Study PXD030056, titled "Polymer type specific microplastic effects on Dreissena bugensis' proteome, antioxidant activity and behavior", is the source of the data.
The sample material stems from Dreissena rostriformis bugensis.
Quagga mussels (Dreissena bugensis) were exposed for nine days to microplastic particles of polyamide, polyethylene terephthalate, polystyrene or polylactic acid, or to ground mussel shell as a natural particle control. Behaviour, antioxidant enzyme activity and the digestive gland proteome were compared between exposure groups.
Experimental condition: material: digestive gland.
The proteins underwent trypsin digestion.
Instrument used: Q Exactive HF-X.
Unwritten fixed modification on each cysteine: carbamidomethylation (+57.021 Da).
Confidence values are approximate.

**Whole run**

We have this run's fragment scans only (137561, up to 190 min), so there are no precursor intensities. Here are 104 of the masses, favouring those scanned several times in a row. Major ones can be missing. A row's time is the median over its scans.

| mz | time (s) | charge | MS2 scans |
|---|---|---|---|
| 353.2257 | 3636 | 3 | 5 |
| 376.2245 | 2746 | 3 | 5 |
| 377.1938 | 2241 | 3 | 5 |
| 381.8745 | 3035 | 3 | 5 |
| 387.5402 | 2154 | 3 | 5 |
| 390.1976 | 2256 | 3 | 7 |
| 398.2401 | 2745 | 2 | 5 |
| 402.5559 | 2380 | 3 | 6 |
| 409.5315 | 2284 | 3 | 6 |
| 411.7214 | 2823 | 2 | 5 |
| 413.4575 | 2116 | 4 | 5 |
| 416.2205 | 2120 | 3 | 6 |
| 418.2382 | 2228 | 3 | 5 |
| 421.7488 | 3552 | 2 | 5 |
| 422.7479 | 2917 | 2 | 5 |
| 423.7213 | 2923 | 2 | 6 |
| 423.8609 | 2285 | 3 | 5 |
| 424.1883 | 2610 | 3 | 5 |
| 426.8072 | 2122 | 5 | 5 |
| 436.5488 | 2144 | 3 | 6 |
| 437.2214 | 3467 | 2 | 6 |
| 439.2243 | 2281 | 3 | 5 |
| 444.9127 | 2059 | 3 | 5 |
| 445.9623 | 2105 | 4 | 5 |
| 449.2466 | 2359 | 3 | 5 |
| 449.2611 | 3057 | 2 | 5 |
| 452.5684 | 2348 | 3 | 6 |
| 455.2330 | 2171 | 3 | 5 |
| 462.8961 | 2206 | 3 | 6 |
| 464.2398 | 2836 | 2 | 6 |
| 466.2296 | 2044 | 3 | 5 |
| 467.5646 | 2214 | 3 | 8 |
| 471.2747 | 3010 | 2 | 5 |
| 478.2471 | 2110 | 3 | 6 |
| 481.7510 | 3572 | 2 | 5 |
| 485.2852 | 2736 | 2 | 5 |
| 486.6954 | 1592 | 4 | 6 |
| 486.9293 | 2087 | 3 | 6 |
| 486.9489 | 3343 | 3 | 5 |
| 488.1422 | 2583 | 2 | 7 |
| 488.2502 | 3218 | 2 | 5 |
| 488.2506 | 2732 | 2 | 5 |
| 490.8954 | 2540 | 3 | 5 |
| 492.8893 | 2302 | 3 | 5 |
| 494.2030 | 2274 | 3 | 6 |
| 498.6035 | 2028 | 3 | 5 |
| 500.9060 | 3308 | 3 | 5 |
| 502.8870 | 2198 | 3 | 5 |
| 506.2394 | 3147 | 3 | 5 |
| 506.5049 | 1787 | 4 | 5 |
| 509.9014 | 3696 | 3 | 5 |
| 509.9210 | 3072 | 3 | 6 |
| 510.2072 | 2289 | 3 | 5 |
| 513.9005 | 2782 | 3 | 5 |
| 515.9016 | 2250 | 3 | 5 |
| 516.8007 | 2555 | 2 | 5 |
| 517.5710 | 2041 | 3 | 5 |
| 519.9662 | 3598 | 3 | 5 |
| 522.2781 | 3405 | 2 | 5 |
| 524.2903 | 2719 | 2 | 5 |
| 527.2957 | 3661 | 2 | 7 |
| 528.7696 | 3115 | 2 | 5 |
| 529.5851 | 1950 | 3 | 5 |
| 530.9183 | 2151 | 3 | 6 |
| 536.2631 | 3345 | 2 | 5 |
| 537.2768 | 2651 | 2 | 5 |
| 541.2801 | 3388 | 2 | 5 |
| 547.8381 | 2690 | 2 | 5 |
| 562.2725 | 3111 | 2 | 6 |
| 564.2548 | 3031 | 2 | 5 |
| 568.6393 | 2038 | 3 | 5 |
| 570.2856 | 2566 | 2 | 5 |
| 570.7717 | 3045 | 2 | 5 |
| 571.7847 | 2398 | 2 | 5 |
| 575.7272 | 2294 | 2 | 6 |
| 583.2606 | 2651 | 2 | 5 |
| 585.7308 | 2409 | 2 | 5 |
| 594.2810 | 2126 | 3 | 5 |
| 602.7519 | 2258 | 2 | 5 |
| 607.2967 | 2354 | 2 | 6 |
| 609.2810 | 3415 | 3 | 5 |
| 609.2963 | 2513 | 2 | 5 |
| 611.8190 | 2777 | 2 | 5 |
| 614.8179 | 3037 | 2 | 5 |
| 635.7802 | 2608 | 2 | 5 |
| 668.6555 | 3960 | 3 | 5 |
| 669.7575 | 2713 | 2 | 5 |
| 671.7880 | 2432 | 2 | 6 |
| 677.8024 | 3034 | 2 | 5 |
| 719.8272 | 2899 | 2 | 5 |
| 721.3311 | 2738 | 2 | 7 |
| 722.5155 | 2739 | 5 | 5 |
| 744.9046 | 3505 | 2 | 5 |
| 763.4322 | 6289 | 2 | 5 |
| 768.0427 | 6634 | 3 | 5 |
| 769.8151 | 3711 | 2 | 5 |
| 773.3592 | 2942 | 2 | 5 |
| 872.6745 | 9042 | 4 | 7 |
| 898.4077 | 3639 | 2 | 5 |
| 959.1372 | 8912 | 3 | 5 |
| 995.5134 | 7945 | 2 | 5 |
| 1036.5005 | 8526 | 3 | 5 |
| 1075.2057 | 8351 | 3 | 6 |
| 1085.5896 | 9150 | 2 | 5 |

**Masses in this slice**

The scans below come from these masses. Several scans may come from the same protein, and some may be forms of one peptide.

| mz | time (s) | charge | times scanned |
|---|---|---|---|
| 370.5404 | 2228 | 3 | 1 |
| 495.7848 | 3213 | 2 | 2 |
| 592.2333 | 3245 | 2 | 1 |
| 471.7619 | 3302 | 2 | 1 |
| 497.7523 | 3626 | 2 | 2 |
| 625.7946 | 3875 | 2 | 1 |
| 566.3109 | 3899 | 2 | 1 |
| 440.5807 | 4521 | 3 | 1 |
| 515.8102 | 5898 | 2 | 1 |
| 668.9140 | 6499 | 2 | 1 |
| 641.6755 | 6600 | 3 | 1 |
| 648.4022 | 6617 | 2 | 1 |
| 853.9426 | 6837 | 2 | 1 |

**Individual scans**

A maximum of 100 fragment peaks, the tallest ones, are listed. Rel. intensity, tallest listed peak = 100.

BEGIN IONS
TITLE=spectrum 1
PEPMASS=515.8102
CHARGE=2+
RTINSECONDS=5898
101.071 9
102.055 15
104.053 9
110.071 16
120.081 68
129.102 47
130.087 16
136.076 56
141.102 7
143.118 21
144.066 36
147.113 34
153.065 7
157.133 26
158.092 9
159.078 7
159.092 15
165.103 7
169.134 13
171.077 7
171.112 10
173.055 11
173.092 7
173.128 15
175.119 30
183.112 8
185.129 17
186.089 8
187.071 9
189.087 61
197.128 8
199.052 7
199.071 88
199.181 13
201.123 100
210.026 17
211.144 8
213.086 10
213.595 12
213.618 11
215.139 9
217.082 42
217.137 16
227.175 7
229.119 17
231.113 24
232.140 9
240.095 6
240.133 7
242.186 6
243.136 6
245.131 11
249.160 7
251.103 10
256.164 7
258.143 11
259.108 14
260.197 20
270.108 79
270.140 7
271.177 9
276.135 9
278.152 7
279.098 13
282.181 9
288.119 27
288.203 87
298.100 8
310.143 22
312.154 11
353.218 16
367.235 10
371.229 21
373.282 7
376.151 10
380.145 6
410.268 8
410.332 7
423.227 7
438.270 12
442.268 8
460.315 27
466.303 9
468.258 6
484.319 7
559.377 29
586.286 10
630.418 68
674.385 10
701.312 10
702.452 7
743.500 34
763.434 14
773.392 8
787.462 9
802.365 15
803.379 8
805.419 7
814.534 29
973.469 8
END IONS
Sequence: DTALAVSLIK
Conf.: very strong, 99%
Peak annotations:
mz,ion
129.102,y1-H2O
130.087,y1-NH3
147.113,y1
189.087,a2
199.071,b2-H2O
217.082,b2
240.133,int. AVS-H2O
242.186,y2-H2O
256.164,int. ALA
258.143,int. AVS
260.197,y2
270.108,b3-H2O
288.119,b3
371.229,int. LAVS
373.282,y3
460.315,y4
559.377,y5
630.418,y6
743.500,y7
814.534,y8

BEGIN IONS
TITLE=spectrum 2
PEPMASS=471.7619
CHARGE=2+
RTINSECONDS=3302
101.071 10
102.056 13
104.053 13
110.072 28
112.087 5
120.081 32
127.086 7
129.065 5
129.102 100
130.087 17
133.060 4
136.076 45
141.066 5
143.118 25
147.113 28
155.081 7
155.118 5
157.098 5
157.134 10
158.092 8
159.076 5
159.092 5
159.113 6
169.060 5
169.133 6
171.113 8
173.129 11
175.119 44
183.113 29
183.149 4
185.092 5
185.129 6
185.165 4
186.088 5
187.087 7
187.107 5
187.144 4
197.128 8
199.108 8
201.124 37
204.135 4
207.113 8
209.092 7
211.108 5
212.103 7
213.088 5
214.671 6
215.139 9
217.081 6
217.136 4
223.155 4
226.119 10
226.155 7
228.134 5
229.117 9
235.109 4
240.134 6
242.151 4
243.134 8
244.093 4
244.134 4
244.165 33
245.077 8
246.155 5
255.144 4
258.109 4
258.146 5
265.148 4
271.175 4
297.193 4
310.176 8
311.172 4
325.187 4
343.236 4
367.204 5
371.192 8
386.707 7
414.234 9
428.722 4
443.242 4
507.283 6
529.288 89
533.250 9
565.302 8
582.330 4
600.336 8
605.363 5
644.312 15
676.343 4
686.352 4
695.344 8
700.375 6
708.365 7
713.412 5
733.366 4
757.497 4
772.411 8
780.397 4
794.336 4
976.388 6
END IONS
Sequence: GLKDPWAR
Conf.: very strong, 98%
Peak annotations:
mz,ion
112.087,R-NH3 immonium
143.118,a2
158.092,y1-NH3
159.092,W immonium
171.113,b2
175.119,y1
199.108,b4-NH3^2+
246.155,y2
265.148,y4^2+
386.707,y6^2+
414.234,b4
443.242,y7^2+
529.288,y4
644.312,y5
772.411,y6

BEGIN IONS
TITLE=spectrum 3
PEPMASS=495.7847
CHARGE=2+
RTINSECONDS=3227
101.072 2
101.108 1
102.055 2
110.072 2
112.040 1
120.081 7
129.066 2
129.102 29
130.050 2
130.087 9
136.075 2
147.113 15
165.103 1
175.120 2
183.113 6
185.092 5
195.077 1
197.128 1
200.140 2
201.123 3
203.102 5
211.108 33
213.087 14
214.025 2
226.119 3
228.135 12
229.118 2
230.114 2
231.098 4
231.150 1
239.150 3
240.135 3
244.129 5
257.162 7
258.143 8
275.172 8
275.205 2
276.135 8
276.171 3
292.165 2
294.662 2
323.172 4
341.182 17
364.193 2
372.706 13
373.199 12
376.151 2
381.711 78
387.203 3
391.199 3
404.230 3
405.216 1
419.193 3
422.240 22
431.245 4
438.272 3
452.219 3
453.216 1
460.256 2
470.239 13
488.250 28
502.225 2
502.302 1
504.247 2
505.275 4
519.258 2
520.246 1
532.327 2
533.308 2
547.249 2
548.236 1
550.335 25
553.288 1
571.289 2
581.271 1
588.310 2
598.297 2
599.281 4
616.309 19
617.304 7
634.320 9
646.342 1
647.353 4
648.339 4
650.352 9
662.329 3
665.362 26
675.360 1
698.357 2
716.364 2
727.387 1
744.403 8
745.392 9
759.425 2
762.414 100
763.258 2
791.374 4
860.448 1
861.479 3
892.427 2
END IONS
Sequence: INIPDYKK
Conf.: strong, 85%
Peak annotations:
mz,ion
101.108,K immonium
129.102,y1-H2O
130.087,y1-NH3
136.075,Y immonium
147.113,y1
200.140,a2
211.108,b2-NH3
228.135,b2
275.205,y2
438.272,b4
650.352,y5
698.357,b6-H2O
716.364,b6
860.448,y7-NH3

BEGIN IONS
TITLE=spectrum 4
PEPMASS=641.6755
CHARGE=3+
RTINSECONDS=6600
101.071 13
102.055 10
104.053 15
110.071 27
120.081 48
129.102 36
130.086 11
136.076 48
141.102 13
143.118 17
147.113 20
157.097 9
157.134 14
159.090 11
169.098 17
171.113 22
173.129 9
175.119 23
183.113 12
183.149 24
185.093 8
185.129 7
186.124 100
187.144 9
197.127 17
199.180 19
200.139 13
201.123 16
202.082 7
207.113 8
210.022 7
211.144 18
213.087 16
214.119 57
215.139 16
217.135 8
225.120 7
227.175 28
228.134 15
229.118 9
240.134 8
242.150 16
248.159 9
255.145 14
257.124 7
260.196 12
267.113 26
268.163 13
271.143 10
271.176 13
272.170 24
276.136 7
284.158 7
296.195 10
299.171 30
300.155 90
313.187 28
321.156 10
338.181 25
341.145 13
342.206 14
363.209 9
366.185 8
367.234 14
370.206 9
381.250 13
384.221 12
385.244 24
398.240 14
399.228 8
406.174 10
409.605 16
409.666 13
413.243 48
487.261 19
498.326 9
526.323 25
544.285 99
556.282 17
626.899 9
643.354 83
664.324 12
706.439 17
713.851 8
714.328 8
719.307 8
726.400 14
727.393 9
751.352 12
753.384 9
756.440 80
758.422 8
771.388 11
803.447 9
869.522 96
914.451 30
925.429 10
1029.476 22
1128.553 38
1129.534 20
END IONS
Sequence: NVVAIGAGIVDGMGLGHNTK
Conf.: very strong, 99%
Peak annotations:
mz,ion
104.053,M immonium
110.071,H immonium
129.102,y1-H2O
130.086,y1-NH3
147.113,y1
186.124,a2
214.119,b2
248.159,y2
313.187,b3
384.221,b4
556.282,y5
713.851,y15^2+
914.451,y9
1029.476,y10
1128.553,y11
Another precursor seems to contribute: ADLILLVGTNPR, charge 2, m/z 641.38; its peaks: y1 175.119, y2 272.170, b3 300.155, y4 487.261, b5 526.323, y5 544.285, y6 643.354, y7 756.440, y8 869.522

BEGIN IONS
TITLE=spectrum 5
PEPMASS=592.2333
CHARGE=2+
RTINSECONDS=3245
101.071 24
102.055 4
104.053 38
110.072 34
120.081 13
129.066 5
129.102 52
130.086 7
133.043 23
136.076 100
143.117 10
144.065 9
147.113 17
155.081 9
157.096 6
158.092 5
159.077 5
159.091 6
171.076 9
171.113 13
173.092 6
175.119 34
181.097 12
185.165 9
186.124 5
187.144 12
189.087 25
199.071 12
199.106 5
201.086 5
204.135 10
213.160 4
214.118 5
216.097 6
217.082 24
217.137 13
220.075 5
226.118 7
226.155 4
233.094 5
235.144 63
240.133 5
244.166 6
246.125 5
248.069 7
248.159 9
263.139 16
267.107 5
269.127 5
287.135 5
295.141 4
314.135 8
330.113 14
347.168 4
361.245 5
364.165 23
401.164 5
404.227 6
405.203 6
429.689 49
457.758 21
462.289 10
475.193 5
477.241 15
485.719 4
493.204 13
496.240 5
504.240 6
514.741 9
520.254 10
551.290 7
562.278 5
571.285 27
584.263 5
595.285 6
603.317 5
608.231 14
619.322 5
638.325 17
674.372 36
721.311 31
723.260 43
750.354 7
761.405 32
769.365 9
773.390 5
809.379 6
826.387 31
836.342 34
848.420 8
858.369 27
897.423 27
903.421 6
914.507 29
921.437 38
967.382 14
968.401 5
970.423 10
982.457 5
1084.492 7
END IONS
Sequence: DTMLDDECGK
Conf.: very strong, 99%
Peak annotations:
mz,ion
102.055,E immonium
104.053,M immonium
129.102,y1-H2O
130.086,y1-NH3
133.043,C(cam) immonium
147.113,y1
186.124,y2-H2O
189.087,a2
199.071,b2-H2O
204.135,y2
217.082,b2
330.113,b3-H2O
364.165,y3
475.193,y4-H2O
493.204,y4
608.231,y5
723.260,y6
836.342,y7
967.382,y8

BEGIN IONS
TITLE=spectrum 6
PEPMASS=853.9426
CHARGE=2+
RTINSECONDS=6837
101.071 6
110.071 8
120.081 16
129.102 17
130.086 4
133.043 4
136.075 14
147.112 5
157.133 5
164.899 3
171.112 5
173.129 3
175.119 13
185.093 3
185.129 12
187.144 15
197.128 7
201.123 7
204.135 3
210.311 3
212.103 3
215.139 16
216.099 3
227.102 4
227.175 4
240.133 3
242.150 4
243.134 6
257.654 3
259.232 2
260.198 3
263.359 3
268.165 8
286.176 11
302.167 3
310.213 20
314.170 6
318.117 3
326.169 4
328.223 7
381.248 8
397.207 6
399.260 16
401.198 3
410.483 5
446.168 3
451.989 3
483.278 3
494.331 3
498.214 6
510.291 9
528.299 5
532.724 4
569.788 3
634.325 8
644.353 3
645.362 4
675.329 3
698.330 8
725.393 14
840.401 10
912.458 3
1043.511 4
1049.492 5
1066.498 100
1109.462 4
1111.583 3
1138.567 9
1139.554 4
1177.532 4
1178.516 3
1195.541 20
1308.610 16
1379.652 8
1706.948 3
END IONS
Sequence: LTIALEPEAASIYCR
Conf.: very strong, 98%
Peak annotations:
mz,ion
133.043,C(cam) immonium
136.075,Y immonium
157.133,int. IA-CO
173.129,int. SI-CO
175.119,y1
185.129,int. IA
187.144,a2
197.128,b2-H2O
201.123,int. SI
215.139,b2
227.102,int. EP
243.134,int. LE
268.165,int. TIA-H2O
286.176,int. TIA
310.213,b3-H2O
314.170,int. ALE
328.223,b3
381.248,b4-H2O
399.260,b4
494.331,b5-H2O
498.214,y3
698.330,y5
840.401,y7
1066.498,y9
1177.532,y10-H2O
1178.516,y10-NH3
1195.541,y10
1379.652,y12

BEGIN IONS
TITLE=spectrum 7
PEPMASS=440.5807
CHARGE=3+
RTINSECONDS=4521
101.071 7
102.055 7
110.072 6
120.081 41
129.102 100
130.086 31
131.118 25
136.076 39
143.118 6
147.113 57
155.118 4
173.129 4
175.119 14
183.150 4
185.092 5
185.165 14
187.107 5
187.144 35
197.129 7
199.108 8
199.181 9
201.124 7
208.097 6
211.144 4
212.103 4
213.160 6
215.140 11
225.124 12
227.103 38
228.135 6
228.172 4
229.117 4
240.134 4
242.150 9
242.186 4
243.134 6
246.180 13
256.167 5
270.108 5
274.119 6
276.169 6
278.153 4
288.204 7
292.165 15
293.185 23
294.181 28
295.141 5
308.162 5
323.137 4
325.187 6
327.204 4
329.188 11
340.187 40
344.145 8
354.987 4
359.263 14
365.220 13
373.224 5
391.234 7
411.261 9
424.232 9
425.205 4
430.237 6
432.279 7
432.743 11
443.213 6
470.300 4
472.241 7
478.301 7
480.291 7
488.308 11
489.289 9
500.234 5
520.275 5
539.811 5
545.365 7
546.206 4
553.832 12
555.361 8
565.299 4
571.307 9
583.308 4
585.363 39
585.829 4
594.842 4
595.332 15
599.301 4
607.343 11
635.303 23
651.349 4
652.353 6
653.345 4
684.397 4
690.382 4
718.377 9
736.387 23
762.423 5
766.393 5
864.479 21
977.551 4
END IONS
Sequence: YKVEDVPELVK isolated at M+1
Conf.: very strong, 99%
Peak annotations:
mz,ion
102.055,E immonium
129.102,y1-H2O
130.086,y1-NH3
136.076,Y immonium
147.113,y1
228.172,y2-H2O
246.180,y2
292.165,b2
293.185,y5^2+
340.187,int. PEL
344.145,int. VED
359.263,y3
373.224,b3-H2O
391.234,b3
443.213,int. VEDV
470.300,y4-H2O
472.241,int. KVED
488.308,y4
520.275,b4
585.363,y5
635.303,b5

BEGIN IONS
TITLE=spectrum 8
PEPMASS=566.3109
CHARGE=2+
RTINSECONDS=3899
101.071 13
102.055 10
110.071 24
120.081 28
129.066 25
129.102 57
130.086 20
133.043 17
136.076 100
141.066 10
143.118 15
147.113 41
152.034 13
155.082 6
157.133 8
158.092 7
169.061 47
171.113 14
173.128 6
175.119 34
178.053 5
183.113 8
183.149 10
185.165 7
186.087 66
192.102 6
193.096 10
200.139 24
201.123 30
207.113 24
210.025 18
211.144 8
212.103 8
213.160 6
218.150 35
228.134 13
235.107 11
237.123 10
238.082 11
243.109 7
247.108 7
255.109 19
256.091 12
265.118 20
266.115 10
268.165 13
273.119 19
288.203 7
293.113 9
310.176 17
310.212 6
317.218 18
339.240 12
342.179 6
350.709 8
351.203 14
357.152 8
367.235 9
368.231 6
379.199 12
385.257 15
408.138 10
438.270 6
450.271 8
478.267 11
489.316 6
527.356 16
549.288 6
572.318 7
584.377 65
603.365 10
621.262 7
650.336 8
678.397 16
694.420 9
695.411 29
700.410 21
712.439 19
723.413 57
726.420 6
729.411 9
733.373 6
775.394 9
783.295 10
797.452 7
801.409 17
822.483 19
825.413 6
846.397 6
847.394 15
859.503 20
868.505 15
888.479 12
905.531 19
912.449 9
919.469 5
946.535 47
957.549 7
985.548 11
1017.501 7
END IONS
Sequence: GQSFQGPLVAK
Conf.: very strong, 99%
Peak annotations:
mz,ion
101.071,Q immonium
120.081,F immonium
129.102,y1-H2O
130.086,y1-NH3
147.113,y1
158.092,a2
169.061,b2-NH3
186.087,b2
200.139,y2-H2O
201.123,y2-NH3
218.150,y2
255.109,b3-H2O
256.091,b3-NH3
268.165,int. GPL
273.119,b3
310.212,int. PLV
317.218,y3
367.235,int. GPLV
527.356,y5
584.377,y6
695.411,y7-NH3
712.439,y7
859.503,y8
946.535,y9

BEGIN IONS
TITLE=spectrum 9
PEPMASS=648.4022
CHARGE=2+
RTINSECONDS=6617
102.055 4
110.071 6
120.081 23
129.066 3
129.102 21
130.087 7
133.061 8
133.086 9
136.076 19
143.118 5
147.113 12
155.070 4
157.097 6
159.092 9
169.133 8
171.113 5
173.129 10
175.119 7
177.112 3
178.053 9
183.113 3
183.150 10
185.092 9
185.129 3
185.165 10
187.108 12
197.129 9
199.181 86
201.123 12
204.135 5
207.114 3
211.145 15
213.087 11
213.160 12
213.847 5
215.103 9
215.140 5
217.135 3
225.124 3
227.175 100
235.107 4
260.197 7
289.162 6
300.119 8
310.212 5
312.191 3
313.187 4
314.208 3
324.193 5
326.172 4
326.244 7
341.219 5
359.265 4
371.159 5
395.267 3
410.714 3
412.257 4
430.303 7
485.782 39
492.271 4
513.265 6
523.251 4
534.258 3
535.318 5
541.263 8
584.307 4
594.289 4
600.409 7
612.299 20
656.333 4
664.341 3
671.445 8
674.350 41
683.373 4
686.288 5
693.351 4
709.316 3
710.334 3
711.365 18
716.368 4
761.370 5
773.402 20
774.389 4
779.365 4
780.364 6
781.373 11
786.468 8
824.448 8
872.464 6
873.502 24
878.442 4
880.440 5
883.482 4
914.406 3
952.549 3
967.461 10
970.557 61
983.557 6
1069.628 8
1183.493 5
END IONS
Sequence: IIVPSDAGLAVLK
Conf.: strong, 95%
Peak annotations:
mz,ion
129.102,y1-H2O
130.087,y1-NH3
147.113,y1
199.181,a2
227.175,b2
260.197,y2
300.119,int. PSD
310.212,int. IVP
313.187,int. AGLA
326.244,b3
341.219,int. GLAV
359.265,y3
371.159,int. PSDA
430.303,y4
485.782,y10^2+
535.318,y11^2+
541.263,int. PSDAGL
600.409,y6
671.445,y7
786.468,y8
873.502,y9
952.549,y10-H2O
970.557,y10
1069.628,y11

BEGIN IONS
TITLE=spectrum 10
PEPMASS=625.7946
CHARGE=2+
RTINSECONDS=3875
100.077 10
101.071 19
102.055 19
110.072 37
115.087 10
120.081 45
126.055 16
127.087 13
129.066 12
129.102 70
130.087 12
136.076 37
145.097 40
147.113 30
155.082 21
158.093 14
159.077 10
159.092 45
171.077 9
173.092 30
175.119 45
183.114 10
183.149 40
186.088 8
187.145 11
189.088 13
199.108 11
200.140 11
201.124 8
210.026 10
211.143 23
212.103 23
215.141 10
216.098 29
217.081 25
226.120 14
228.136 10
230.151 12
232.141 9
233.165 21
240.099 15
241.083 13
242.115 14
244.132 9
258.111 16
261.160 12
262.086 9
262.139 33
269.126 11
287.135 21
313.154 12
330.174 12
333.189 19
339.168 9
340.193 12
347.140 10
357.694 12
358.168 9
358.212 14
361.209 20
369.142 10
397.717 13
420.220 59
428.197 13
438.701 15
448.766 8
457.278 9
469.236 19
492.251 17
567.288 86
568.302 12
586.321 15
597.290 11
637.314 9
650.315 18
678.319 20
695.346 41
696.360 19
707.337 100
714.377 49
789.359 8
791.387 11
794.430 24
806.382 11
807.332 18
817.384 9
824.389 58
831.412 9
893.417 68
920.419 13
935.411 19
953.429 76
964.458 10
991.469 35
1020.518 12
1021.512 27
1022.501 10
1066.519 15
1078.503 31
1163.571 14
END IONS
Sequence: ATGGAWGGTMVDK
Conf.: very strong, 99%
Peak annotations:
mz,ion
129.102,y1-H2O
130.087,y1-NH3
145.097,a2
147.113,y1
155.082,b2-H2O
159.092,W immonium
173.092,b2
186.088,int. GGA
212.103,b3-H2O
216.098,int. TGG
244.132,y2-H2O
262.139,y2
269.126,b4-H2O
287.135,b4
347.140,int. GGTM
358.168,b5
361.209,y3
438.701,y8-NH3^2+
492.251,y4
650.315,y6
707.337,y7
893.417,y8
964.458,y9
1078.503,y11

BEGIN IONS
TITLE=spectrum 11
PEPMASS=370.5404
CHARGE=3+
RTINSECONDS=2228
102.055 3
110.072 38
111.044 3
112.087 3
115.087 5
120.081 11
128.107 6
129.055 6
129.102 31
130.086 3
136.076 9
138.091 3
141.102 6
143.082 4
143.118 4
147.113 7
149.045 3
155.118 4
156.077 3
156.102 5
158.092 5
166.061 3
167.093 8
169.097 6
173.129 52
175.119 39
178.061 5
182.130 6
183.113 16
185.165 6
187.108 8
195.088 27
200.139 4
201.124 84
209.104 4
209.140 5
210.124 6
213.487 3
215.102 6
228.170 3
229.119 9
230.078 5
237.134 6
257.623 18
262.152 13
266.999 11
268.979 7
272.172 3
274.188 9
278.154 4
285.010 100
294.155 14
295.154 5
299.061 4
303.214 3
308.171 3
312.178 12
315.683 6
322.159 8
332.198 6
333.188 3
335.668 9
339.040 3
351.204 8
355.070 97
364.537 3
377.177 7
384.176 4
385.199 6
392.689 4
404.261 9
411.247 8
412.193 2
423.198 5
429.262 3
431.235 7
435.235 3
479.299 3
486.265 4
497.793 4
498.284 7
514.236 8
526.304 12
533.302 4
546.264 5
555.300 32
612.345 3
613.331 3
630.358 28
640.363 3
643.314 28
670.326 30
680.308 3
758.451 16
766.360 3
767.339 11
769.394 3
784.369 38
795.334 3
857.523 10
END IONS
Sequence: QVIVGVHDSR
Conf.: very strong, 99%
Peak annotations:
mz,ion
110.072,H immonium
112.087,R-NH3 immonium
158.092,y1-NH3
175.119,y1
200.139,a2
210.124,b2-H2O
257.623,y4^2+
262.152,y2
335.668,y6^2+
364.537,precursor-H2O^3+
377.177,y3
385.199,y7^2+
479.299,b5-H2O
514.236,y4
670.326,y6
769.394,y7

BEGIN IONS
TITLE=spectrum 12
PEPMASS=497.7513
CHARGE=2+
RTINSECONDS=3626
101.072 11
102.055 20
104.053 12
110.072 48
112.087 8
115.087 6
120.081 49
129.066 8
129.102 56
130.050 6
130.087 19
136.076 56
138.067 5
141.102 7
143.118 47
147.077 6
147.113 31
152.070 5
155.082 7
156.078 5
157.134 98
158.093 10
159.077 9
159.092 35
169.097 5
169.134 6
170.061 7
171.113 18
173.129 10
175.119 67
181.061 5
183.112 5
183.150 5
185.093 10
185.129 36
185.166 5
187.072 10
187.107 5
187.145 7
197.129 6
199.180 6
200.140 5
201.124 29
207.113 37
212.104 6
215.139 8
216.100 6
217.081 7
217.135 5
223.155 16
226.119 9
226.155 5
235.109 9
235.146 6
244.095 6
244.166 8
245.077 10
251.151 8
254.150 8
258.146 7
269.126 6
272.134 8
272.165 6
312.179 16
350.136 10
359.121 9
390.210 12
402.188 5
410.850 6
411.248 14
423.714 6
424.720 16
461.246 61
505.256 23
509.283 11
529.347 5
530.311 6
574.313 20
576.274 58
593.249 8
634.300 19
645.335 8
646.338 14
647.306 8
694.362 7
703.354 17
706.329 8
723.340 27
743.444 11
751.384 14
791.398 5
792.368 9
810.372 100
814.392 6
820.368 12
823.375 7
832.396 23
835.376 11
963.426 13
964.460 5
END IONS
Sequence: ALSFDATNR
Conf.: very strong, 99%
Peak annotations:
mz,ion
112.087,R-NH3 immonium
120.081,F immonium
157.134,a2
158.093,y1-NH3
175.119,y1
185.129,b2
244.166,a3
254.150,b3-H2O
272.134,y2-NH3
272.165,b3
350.136,int. SFD
390.210,y3
461.246,y4
576.274,y5
706.329,b7
723.340,y6
792.368,y7-H2O
810.372,y7

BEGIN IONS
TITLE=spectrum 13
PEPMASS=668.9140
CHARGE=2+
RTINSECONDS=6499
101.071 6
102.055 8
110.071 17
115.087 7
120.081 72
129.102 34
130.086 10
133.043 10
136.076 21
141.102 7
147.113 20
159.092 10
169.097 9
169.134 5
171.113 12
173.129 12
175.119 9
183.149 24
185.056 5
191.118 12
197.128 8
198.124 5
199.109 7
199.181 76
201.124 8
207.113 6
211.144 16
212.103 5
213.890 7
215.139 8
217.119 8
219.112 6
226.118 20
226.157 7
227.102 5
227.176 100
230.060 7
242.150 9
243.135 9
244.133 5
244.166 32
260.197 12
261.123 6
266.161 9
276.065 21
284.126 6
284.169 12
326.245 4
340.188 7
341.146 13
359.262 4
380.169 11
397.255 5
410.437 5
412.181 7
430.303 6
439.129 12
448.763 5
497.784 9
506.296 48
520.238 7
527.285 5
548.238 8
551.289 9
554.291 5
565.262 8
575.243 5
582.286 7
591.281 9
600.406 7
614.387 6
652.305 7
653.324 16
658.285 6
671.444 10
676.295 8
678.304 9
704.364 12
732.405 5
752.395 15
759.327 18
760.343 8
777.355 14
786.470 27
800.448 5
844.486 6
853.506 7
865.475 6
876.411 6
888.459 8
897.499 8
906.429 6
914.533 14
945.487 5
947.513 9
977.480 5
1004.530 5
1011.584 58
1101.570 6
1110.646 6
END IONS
Sequence: IIVPQDAGLAVLK
Conf.: very strong, 99%
Peak annotations:
mz,ion
101.071,Q immonium
129.102,y1-H2O
130.086,y1-NH3
147.113,y1
199.181,a2
227.176,b2
242.150,int. AGL
260.197,y2
326.245,b3
341.146,int. PQD
359.262,y3
412.181,int. PQDA
430.303,y4
448.763,y9-H2O^2+
497.784,y10-NH3^2+
506.296,y10^2+
582.286,int. PQDAGL
600.406,y6
671.444,y7
786.470,y8
897.499,y9-NH3
914.533,y9
1011.584,y10
1110.646,y11

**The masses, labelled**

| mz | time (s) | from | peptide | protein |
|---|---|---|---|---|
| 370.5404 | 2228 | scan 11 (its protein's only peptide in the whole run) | QVIVGVHDSR | Cytidyltransferase-like domain-containing protein (A0A9D4E176) (rests on one peptide) |
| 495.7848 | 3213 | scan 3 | INIPDYKK | Complex I-B12 (A0A9D4DMR2) |
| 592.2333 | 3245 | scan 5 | DTMLDDECGK | Uncharacterized protein (A0A9D4HW81) |
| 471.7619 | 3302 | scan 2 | GLKDPWAR | Complex I-B12 (A0A9D4DMR2) |
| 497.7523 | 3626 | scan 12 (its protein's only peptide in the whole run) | ALSFDATNR | peptidylprolyl isomerase (A0A9D4H904) (rests on one peptide) |
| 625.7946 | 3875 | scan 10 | ATGGAWGGTMVDK | a variant or close relative of Uncharacterized protein (A0A9D4HW81) |
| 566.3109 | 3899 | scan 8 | GQSFQGPLVAK | Glycerol-3-phosphate dehydrogenase [NAD(+)] (A0A9D3YR99) |
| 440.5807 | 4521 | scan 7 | YKVEDVPELVK isolated at M+1 | Complex I-B12 (A0A9D4DMR2) |
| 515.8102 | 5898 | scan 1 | DTALAVSLIK | Glycerol-3-phosphate dehydrogenase [NAD(+)] (A0A9D3YR99) |
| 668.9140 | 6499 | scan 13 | IIVPQDAGLAVLK | Uncharacterized protein (A0A9D4HW81) |
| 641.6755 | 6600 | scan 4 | NVVAIGAGIVDGMGLGHNTK | Glycerol-3-phosphate dehydrogenase [NAD(+)] (A0A9D3YR99) |
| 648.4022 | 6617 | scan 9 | IIVPSDAGLAVLK | a variant or close relative of Uncharacterized protein (A0A9D4HW81) |
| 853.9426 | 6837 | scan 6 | LTIALEPEAASIYCR | Uncharacterized protein (A0A9D4HW81) |

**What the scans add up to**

- Scans 1, 4 and 8: 3 peptides of Glycerol-3-phosphate dehydrogenase [NAD(+)] (DPMN_078870, A0A9D3YR99, Dreissena polymorpha). These scans cover residues 112-121, 207-226 and 295-305 of its 350 residues.
- Scans 2, 3 and 7: 3 peptides of Complex I-B12 (DPMN_186540, A0A9D4DMR2, Dreissena polymorpha). These scans cover residues 10-28 and 37-44 of its 99 residues.
- Scans 5, 6, 9, 10 and 13: 5 peptides of Uncharacterized protein (DPMN_041591, A0A9D4HW81, Dreissena polymorpha) or of its close relatives.